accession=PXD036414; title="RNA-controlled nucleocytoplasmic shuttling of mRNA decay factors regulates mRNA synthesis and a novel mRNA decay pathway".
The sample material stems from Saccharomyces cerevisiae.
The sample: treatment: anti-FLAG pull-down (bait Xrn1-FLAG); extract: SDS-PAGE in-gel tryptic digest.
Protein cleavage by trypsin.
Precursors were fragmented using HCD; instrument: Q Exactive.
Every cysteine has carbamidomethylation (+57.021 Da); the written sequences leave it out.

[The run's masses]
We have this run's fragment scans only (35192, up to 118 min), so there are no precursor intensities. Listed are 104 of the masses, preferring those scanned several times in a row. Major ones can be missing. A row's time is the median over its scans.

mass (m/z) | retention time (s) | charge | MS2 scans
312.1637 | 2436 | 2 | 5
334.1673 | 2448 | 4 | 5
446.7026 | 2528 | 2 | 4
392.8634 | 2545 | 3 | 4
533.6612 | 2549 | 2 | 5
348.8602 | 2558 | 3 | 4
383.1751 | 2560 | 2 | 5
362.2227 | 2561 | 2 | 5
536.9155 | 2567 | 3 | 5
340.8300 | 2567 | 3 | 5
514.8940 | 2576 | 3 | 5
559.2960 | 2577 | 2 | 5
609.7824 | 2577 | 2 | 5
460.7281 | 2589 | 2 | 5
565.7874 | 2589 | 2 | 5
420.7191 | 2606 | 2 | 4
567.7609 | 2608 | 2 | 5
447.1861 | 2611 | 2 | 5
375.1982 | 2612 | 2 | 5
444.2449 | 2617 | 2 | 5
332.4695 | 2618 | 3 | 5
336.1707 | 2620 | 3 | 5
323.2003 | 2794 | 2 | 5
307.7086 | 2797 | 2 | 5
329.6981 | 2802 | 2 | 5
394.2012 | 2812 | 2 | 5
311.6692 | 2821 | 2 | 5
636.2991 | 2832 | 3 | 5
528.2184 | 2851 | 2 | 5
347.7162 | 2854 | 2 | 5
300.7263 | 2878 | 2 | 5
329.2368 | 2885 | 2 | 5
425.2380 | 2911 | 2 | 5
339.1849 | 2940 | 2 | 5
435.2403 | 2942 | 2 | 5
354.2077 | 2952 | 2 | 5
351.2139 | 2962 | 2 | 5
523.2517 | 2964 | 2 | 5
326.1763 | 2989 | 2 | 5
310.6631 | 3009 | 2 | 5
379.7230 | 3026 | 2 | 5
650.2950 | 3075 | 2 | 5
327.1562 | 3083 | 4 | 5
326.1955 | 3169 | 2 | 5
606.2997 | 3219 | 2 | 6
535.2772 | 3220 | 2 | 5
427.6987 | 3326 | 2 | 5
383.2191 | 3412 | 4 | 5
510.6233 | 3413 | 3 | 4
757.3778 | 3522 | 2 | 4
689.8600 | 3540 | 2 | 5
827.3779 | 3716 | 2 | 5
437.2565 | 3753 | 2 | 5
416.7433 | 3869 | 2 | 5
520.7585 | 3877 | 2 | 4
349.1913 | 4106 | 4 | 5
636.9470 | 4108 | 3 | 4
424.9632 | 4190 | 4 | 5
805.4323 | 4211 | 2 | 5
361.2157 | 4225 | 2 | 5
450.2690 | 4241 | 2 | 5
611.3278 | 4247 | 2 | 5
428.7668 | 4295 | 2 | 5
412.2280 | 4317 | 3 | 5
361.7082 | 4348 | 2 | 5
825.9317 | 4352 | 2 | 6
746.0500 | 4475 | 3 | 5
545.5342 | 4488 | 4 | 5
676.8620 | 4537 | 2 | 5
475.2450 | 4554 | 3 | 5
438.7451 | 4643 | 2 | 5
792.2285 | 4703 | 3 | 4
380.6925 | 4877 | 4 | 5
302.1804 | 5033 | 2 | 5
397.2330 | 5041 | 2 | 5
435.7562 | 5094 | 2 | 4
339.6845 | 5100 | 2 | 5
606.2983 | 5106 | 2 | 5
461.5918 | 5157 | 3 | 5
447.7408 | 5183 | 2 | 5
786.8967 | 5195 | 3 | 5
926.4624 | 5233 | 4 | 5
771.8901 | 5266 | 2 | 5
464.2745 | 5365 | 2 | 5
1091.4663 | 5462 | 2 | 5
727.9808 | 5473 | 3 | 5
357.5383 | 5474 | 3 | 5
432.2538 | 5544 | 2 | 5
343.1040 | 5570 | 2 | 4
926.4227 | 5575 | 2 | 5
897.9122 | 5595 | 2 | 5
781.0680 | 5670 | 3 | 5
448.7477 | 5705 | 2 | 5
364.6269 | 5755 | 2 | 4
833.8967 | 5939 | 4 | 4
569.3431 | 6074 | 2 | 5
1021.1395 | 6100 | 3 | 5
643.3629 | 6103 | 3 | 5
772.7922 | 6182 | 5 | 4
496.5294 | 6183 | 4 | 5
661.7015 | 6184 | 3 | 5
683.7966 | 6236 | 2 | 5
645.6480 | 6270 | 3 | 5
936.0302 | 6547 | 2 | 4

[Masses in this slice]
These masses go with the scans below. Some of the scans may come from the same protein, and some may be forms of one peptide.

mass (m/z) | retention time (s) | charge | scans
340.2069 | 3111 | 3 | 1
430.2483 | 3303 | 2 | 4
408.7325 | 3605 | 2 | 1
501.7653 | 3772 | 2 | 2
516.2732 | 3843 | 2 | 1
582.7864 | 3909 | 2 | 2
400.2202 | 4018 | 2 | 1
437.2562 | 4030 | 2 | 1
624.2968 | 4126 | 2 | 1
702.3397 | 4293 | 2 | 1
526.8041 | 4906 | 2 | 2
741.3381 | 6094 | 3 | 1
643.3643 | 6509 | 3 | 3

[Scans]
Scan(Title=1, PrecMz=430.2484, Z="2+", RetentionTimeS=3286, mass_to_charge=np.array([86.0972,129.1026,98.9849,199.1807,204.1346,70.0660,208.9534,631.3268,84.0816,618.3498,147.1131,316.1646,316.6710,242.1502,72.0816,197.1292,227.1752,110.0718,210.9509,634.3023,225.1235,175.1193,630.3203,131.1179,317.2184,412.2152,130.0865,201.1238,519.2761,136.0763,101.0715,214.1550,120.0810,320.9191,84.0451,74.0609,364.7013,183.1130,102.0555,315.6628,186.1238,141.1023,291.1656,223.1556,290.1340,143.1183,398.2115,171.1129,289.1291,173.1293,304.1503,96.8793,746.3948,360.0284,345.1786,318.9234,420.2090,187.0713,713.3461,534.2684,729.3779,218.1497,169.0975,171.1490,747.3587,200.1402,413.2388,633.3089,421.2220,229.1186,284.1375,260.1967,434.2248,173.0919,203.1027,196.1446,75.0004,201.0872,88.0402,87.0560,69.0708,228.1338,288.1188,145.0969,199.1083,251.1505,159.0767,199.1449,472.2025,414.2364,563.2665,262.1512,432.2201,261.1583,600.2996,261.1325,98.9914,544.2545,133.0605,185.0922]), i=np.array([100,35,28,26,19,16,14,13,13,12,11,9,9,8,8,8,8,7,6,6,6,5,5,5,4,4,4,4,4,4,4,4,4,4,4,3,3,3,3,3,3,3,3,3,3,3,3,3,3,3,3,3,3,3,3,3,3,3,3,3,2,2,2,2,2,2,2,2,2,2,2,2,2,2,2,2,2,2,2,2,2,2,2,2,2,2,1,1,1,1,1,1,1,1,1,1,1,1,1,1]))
Fragment ions:
147.1131,y1 +K
204.1346,y2 +G
291.1656,y3 +S
420.2090,y4 +E
519.2761,y5 +V
618.3498,y6 +V
746.3948,y7 +Q
242.1502,b2 +IQ
129.1026,y1-H2O
130.0865,y1-NH3
186.1238,y2-H2O
729.3779,y7-NH3
364.7013,y7-H2O²⁺
225.1235,b2-NH3
214.1550,a2
72.0816,imm. V
84.0451,imm. E-H2O
84.0816,imm. K-NH3
86.0972,imm. L/I
101.0715,imm. Q
102.0555,imm. E
Best hit: IQVVESGK
How sure: 0.99

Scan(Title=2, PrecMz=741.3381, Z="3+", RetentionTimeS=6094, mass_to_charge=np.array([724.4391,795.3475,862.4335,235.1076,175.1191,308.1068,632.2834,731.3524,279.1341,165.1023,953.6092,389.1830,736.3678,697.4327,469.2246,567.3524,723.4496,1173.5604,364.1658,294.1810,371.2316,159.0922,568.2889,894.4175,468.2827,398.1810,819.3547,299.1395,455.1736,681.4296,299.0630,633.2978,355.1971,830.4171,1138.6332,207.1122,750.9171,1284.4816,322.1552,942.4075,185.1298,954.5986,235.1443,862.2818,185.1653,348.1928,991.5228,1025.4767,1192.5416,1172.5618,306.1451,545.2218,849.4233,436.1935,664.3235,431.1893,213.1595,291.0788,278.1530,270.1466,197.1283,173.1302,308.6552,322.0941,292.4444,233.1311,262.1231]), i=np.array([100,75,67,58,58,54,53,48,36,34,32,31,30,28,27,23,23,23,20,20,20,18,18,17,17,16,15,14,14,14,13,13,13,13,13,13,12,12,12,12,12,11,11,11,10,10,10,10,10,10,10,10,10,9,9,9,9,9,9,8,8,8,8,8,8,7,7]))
Fragment ions:
175.1191,y1 +R
322.1552,y2 +M(+15.99)
469.2246,y3 +F
632.2834,y4 +Y
795.3475,y5 +Y
398.1810,y5²⁺
894.4175,y6 +V
235.1076,b2 +YA
348.1928,b3 +L
736.3678,b6 +PYQ
568.2889,y4-CH4SO
731.3524,y5-CH4SO
830.4171,y6-CH4SO
207.1122,a2
389.1830,int PYQ
Best hit: YALPYQTVDDCVYYFM(+15.99)R picked at isotope +2
How sure: 0.99

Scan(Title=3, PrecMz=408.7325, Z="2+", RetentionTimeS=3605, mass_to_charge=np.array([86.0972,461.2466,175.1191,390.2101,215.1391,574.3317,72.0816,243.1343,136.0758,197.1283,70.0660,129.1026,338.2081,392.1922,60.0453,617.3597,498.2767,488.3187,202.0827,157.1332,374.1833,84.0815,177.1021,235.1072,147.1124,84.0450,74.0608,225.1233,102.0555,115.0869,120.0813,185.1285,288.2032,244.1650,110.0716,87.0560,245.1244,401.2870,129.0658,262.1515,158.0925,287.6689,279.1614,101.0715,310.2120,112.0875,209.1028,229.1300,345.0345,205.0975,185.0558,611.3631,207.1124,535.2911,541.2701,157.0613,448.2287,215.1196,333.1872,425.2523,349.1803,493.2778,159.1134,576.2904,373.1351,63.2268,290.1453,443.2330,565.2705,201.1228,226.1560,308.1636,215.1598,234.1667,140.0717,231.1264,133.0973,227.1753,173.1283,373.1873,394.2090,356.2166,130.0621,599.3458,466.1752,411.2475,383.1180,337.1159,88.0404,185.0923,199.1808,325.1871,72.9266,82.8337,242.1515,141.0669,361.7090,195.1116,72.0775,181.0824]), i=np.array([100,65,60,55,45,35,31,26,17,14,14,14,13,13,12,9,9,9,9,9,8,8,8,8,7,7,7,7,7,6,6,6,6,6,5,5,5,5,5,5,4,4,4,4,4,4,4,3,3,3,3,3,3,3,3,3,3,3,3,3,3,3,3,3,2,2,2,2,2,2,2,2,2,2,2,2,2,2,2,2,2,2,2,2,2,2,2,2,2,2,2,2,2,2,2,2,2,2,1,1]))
Fragment ions:
175.1191,y1 +R
262.1515,y2 +S
333.1872,y3 +A
390.2101,y4 +G
461.2466,y5 +A
231.1264,y5²⁺
574.3317,y6 +L
287.6689,y6²⁺
243.1343,b2 +EL
356.2166,b3 +L
158.0925,y1-NH3
245.1244,y2-NH3
373.1873,y4-NH3
443.2330,y5-H2O
225.1233,b2-H2O
338.2081,b3-H2O
102.0555,a1
215.1391,a2
101.0715,int AG-CO
129.0658,int AG
157.1332,int LA-CO
185.1285,int LA
199.1808,int LL-CO
227.1753,int LL
242.1515,int LAG
60.0453,imm. S
84.0450,imm. E-H2O
86.0972,imm. L/I
112.0875,imm. R-NH3
Best hit: ELLAGASR
How sure: 0.99

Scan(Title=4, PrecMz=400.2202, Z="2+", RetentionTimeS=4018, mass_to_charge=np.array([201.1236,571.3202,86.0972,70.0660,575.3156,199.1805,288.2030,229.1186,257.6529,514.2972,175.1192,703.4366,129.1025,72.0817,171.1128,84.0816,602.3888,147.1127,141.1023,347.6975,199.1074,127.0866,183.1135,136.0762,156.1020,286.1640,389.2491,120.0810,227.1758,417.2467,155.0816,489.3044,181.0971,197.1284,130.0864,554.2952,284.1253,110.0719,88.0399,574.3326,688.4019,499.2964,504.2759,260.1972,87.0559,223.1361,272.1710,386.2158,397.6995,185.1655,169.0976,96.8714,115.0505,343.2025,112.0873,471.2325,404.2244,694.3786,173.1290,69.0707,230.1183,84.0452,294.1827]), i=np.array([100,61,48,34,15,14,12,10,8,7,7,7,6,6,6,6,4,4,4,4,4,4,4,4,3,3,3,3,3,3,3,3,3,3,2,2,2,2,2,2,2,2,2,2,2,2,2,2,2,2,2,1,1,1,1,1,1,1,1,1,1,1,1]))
Fragment ions:
175.1192,y1 +R
288.2030,y2 +I
417.2467,y3 +E
514.2972,y4 +P
257.6529,y4²⁺
571.3202,y5 +G
286.1640,y5²⁺
229.1186,b2 +DI
554.2952,y5-NH3
88.0399,a1
201.1236,a2
127.0866,int GP-CO
155.0816,int GP
171.1128,int IG
284.1253,int GPE
70.0660,imm. P
84.0452,imm. E-H2O
86.0972,imm. L/I
112.0873,imm. R-NH3
Best hit: DIGPEIR
How sure: 0.95

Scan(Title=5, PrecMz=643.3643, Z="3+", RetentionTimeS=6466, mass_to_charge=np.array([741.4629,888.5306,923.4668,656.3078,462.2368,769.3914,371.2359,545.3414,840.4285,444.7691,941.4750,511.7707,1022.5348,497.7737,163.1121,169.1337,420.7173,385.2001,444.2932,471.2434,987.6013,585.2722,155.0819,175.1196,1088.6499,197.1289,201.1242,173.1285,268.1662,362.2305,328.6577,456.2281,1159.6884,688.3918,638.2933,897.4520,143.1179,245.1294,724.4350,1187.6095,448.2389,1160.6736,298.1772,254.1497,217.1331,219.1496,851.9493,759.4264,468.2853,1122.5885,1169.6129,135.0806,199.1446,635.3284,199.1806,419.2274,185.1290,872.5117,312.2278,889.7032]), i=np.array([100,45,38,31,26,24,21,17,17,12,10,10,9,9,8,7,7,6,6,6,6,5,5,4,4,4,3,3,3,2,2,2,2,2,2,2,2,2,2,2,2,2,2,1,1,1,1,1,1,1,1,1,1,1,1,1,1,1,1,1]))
Fragment ions: none
Best hit: none found

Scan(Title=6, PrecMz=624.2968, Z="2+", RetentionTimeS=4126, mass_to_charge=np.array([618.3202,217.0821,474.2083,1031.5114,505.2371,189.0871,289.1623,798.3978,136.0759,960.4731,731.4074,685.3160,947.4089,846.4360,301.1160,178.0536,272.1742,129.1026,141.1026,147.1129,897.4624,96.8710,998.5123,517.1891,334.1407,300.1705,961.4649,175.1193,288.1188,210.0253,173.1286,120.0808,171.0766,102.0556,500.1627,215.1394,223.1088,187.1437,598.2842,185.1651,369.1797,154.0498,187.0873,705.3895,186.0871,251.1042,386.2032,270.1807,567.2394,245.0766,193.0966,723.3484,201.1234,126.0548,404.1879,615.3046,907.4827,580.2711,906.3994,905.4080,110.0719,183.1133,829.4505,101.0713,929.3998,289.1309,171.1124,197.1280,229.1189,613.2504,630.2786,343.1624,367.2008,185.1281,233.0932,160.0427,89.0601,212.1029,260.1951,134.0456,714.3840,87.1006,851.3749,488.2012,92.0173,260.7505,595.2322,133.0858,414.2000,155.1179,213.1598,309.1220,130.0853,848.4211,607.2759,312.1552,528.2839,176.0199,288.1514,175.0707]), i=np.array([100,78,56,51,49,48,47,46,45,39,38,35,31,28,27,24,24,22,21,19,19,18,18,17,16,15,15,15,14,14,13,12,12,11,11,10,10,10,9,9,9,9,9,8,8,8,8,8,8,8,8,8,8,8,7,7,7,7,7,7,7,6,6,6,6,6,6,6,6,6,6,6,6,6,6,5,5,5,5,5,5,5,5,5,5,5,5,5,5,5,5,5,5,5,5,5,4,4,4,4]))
Fragment ions:
175.1193,y1 +R
289.1623,y2 +N
404.1879,y3 +D
505.2371,y4 +T
618.3202,y5 +L
731.4074,y6 +I
846.4360,y7 +D
960.4731,y8 +N
1031.5114,y9 +A
217.0821,b2 +SE
288.1188,b3 +A
517.1891,b5 +ND
630.2786,b6 +I
714.3840,y6-NH3
500.1627,b5-NH3
613.2504,b6-NH3
189.0871,a2
301.1160,int AND
343.1624,int NDI
414.2000,int ANDI
102.0556,imm. E
Best hit: SEANDILTDNR
How sure: 0.99

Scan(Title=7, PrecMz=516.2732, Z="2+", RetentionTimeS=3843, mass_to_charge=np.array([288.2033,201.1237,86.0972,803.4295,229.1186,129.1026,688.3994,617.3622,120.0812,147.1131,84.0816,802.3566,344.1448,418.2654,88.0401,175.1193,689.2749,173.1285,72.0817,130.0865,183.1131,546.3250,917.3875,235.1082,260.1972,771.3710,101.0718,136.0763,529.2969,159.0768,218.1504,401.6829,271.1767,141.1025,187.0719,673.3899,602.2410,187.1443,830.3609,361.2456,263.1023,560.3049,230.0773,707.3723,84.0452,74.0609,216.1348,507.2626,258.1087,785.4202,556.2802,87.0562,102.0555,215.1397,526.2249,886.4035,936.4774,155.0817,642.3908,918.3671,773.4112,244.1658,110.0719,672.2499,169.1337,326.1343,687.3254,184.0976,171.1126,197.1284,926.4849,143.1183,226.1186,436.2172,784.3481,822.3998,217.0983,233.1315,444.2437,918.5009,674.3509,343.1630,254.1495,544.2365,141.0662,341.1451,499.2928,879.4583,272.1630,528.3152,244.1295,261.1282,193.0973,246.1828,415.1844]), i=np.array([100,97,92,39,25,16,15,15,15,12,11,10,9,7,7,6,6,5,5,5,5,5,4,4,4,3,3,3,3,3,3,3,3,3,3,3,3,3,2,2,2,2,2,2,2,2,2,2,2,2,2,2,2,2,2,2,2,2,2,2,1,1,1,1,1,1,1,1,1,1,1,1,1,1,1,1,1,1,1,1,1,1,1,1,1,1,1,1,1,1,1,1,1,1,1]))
Fragment ions:
147.1131,y1 +K
260.1972,y2 +L
361.2456,y3 +T
418.2654,y4 +G
546.3250,y5 +Q
617.3622,y6 +A
688.3994,y7 +A
803.4295,y8 +D
229.1186,b2 +DL
344.1448,b3 +D
415.1844,b4 +A
129.1026,y1-H2O
130.0865,y1-NH3
528.3152,y5-H2O
529.2969,y5-NH3
785.4202,y8-H2O
326.1343,b3-H2O
88.0401,a1
201.1237,a2
507.2626,prec-H2O²⁺
141.0662,int GT-H2O
159.0768,int GT
187.0719,int DA
187.1443,int TL-CO
197.1284,int TL-H2O
215.1397,int TL
254.1495,int GTL-H2O
258.1087,int DAA
272.1630,int GTL
74.0609,imm. T
84.0452,imm. Q-NH3
84.0816,imm. K-NH3
86.0972,imm. L/I
101.0718,imm. Q
Best hit: DLDAAQGTLK
How sure: 0.99

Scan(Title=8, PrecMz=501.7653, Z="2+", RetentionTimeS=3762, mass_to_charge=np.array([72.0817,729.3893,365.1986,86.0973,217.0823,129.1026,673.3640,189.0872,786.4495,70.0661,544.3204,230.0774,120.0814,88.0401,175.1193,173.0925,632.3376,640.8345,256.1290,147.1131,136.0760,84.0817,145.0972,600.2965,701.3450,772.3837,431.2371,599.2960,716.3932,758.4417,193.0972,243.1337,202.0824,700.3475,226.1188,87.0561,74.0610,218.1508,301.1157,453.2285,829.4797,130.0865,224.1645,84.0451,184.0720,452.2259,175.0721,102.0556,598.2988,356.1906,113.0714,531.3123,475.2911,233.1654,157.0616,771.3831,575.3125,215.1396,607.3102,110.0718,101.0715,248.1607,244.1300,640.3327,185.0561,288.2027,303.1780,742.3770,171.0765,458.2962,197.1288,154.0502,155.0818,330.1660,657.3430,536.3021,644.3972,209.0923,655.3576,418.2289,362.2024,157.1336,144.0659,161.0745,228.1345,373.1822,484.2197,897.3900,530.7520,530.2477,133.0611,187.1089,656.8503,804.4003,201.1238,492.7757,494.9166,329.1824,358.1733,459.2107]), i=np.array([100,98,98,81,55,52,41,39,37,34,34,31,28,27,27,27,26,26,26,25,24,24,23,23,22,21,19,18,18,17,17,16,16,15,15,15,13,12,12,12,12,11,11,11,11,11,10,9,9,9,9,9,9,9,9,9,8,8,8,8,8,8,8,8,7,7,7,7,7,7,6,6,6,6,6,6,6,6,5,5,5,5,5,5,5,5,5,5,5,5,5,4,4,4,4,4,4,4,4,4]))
Fragment ions:
175.1193,y1 +R
303.1780,y2 +Q
431.2371,y3 +Q
544.3204,y4 +I
673.3640,y5 +E
786.4495,y6 +L
217.0823,b2 +SE
330.1660,b3 +L
459.2107,b4 +E
700.3475,b6 +IQ
655.3576,y5-H2O
189.0872,a2
84.0451,imm. E-H2O
86.0973,imm. L/I
101.0715,imm. Q
102.0556,imm. E
Best hit: SELEIQQR
How sure: 0.99

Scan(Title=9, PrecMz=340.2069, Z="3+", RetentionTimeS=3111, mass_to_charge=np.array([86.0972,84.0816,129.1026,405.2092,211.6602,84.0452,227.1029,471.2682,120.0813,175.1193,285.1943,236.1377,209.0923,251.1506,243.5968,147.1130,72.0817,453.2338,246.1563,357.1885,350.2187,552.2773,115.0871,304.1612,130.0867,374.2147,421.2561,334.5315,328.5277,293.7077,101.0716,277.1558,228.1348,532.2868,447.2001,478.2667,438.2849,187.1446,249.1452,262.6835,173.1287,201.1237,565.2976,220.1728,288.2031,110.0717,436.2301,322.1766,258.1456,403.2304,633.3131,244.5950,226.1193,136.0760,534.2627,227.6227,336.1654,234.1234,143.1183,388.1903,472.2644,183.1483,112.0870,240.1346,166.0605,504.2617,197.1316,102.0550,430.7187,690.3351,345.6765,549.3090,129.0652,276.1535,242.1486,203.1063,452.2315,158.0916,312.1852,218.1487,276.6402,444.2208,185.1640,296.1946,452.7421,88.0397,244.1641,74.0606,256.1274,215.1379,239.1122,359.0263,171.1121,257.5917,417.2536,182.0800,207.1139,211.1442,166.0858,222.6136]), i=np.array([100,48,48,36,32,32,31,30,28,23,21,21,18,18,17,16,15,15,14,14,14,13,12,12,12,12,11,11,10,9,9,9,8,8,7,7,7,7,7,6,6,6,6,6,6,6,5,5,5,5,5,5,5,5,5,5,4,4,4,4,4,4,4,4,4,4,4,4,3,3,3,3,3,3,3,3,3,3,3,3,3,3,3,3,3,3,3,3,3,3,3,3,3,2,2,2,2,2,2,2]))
Fragment ions:
175.1193,y1 +R
304.1612,y2 +E
405.2092,y3 +T
203.1063,y3²⁺
552.2773,y4 +F
276.6402,y4²⁺
129.1026,b2²⁺ +KK
158.0916,y1-NH3
534.2627,y4-H2O
334.5315,prec-NH3³⁺
74.0606,imm. T
84.0452,imm. E-H2O
84.0816,imm. K-NH3
86.0972,imm. L/I
102.0550,imm. E
112.0870,imm. R-NH3
120.0813,imm. F
Best hit: KKPIFTER
How sure: 0.95
Likely co-fragmented peptide: IHVAQPQAR, 3+, precursor 340.53. Ions: y2 246.1563, b2 251.1506, b3 350.2187, y3 374.2147, b4 421.2561, y4 471.2682

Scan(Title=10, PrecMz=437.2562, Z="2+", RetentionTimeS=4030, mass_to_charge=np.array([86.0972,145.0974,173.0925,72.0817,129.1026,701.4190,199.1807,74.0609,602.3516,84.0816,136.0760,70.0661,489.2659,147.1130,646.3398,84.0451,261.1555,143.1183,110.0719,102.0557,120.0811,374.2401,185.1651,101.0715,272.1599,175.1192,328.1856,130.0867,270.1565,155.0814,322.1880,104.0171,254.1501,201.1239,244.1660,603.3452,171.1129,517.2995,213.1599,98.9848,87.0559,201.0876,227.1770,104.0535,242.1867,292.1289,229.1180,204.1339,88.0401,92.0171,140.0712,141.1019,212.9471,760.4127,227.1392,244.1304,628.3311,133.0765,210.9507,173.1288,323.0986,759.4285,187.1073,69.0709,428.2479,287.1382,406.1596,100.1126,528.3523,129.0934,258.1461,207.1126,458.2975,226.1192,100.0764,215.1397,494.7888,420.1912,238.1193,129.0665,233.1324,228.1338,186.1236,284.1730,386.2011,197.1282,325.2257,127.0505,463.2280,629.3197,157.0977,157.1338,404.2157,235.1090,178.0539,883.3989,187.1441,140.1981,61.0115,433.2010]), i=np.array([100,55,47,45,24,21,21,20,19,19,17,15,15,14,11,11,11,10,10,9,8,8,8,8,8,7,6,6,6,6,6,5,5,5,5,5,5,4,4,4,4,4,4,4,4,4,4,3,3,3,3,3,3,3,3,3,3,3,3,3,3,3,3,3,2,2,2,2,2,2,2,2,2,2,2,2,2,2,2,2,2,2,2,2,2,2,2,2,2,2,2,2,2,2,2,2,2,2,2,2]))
Fragment ions:
147.1130,y1 +K
261.1555,y2 +N
374.2401,y3 +I
489.2659,y4 +D
602.3516,y5 +I
701.4190,y6 +V
173.0925,b2 +TA
272.1599,b3 +V
129.1026,y1-H2O
130.0867,y1-NH3
244.1304,y2-NH3
155.0814,b2-H2O
254.1501,b3-H2O
74.0609,a1
145.0974,a2
244.1660,a3
428.2479,prec-H2O²⁺
143.1183,int AV-CO
171.1129,int AV
185.1651,int VI-CO
201.1239,int ID-CO
213.1599,int VI
228.1338,int IN
229.1180,int ID
328.1856,int VID
72.0817,imm. V
84.0816,imm. K-NH3
86.0972,imm. L/I
87.0559,imm. N
88.0401,imm. D
Best hit: TAVIDINK
How sure: 0.99

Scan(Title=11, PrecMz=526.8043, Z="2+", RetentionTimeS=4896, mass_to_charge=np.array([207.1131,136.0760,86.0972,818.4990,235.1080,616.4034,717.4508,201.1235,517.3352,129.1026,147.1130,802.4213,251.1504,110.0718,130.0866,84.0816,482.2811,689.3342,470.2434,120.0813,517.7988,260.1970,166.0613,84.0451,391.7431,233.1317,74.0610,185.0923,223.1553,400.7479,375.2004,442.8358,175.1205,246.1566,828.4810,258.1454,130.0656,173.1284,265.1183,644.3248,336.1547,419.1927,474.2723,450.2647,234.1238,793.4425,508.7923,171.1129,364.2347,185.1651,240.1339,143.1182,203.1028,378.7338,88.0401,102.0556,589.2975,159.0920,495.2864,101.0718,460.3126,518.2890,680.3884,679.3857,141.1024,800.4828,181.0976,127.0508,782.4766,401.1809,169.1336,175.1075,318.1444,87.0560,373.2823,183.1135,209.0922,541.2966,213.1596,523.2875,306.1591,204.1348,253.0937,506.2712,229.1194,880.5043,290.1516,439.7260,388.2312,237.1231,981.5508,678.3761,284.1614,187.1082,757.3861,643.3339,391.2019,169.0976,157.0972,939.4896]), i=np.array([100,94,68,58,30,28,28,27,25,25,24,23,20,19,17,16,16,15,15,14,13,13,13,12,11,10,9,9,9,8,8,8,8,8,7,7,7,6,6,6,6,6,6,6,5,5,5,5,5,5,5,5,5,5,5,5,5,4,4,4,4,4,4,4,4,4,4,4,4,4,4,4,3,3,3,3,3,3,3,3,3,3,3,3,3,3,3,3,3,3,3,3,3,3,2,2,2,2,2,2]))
Fragment ions:
147.1130,y1 +K
260.1970,y2 +L
373.2823,y3 +I
460.3126,y4 +S
517.3352,y5 +G
616.4034,y6 +V
717.4508,y7 +T
818.4990,y8 +T
235.1080,b2 +AY
336.1547,b3 +T
129.1026,y1-H2O
130.0866,y1-NH3
800.4828,y8-H2O
400.7479,y8-H2O²⁺
482.2811,y9-H2O²⁺
318.1444,b3-H2O
419.1927,b4-H2O
207.1131,a2
517.7988,prec-H2O²⁺
518.2890,prec-NH3²⁺
157.0972,int VG
173.1284,int TV-CO
175.1075,int TT-CO
183.1135,int TV-H2O
185.0923,int TT-H2O
201.1235,int TV
203.1028,int TT
237.1231,int YT-CO
240.1339,int TVG-H2O
258.1454,int TVG
265.1183,int YT
74.0610,imm. T
84.0816,imm. K-NH3
86.0972,imm. L/I
136.0760,imm. Y
Best hit: AYTTVGSILK
How sure: 0.99

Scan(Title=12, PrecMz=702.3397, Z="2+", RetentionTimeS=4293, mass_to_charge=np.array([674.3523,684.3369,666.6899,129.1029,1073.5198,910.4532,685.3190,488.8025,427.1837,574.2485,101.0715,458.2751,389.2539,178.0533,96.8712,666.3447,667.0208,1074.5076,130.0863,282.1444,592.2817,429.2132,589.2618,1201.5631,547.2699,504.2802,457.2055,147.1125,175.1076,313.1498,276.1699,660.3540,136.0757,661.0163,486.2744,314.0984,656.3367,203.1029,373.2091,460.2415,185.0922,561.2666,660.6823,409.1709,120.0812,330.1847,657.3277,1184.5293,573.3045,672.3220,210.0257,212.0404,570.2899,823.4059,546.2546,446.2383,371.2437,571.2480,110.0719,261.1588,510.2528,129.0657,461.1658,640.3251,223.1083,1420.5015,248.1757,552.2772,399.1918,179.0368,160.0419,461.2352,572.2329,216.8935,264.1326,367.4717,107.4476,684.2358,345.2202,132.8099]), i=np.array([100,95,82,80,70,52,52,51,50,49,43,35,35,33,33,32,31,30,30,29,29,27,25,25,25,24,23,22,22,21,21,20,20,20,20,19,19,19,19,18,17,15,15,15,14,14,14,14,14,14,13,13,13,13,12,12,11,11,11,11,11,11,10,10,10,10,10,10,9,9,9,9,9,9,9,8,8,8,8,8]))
Fragment ions:
147.1125,y1 +K
373.2091,y3 +PE
460.2415,y4 +S
547.2699,y5 +S
660.3540,y6 +L
823.4059,y7 +Y
910.4532,y8 +S
1073.5198,y9 +Y
1201.5631,y10 +Q
203.1029,b2 +TT
129.1029,y1-H2O
130.0863,y1-NH3
1184.5293,y10-NH3
592.2817,y10-H2O²⁺
185.0922,b2-H2O
313.1498,b3-H2O
175.1076,a2
101.0715,imm. Q
136.0757,imm. Y
Best hit: TTQYSYLSSPEK
How sure: 0.99

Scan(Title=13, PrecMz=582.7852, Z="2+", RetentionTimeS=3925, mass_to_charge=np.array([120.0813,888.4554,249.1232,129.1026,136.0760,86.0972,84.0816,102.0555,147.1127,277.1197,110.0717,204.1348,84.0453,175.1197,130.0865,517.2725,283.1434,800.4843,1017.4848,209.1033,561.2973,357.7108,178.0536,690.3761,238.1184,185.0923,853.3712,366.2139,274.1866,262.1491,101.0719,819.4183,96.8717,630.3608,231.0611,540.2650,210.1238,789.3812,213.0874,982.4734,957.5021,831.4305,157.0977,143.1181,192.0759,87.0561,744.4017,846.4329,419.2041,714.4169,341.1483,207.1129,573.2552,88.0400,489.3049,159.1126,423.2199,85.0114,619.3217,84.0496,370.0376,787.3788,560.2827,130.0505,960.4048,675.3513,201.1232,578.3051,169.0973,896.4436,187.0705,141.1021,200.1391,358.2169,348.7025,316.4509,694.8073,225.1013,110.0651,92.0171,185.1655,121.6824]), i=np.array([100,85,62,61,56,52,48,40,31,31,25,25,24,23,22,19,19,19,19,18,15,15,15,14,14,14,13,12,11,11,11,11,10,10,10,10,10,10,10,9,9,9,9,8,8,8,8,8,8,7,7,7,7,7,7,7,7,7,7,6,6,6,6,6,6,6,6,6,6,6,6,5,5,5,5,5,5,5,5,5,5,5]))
Fragment ions:
175.1197,y1 +R
274.1866,y2 +V
517.2725,y4 +NE
630.3608,y5 +I
744.4017,y6 +N
831.4305,y7 +S
888.4554,y8 +G
1017.4848,y9 +E
277.1197,b2 +FE
249.1232,a2
84.0453,imm. E-H2O
86.0972,imm. L/I
87.0561,imm. N
102.0555,imm. E
120.0813,imm. F
Best hit: FEGSNINEVR
How sure: 0.99

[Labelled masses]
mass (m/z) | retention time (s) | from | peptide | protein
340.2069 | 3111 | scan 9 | KKPIFTER | RRP9
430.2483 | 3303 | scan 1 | IQVVESGK | RRP9
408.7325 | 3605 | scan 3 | ELLAGASR | ENP1
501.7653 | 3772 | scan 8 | SELEIQQR | TOD6
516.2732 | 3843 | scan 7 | DLDAAQGTLK | ENP1
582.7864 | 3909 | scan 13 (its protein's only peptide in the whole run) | FEGSNINEVR | MCM10 (rests on one peptide)
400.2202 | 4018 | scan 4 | DIGPEIR | ENP1
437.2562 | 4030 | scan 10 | TAVIDINK | TOD6
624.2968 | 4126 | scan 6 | SEANDILTDNR | RRP9
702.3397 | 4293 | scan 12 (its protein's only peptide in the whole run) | TTQYSYLSSPEK | BEM4 (rests on one peptide)
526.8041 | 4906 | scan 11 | AYTTVGSILK | ENP1
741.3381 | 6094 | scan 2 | YALPYQTVDDCVYYFM(+15.99)R picked at isotope +2 | ENP1
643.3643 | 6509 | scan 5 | no label | -

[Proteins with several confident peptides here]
- Scans 1, 6 and 9: 3 peptides of Ribosomal RNA-processing protein 9 (RRP9, Q06506). These scans cover residues 76-86, 430-437 and 524-531 of its 573 residues.
- Scans 2, 3, 4, 7 and 11: 5 peptides of Essential nuclear protein 1 (ENP1, P38333). These scans cover residues 20-29, 213-222, 380-396, 451-457 and 459-466 of its 483 residues.
- Scans 8 and 10: 2 peptides of Transcriptional regulatory protein TOD6 (TOD6, P34219). These scans cover residues 129-136 and 429-436 of its 525 residues.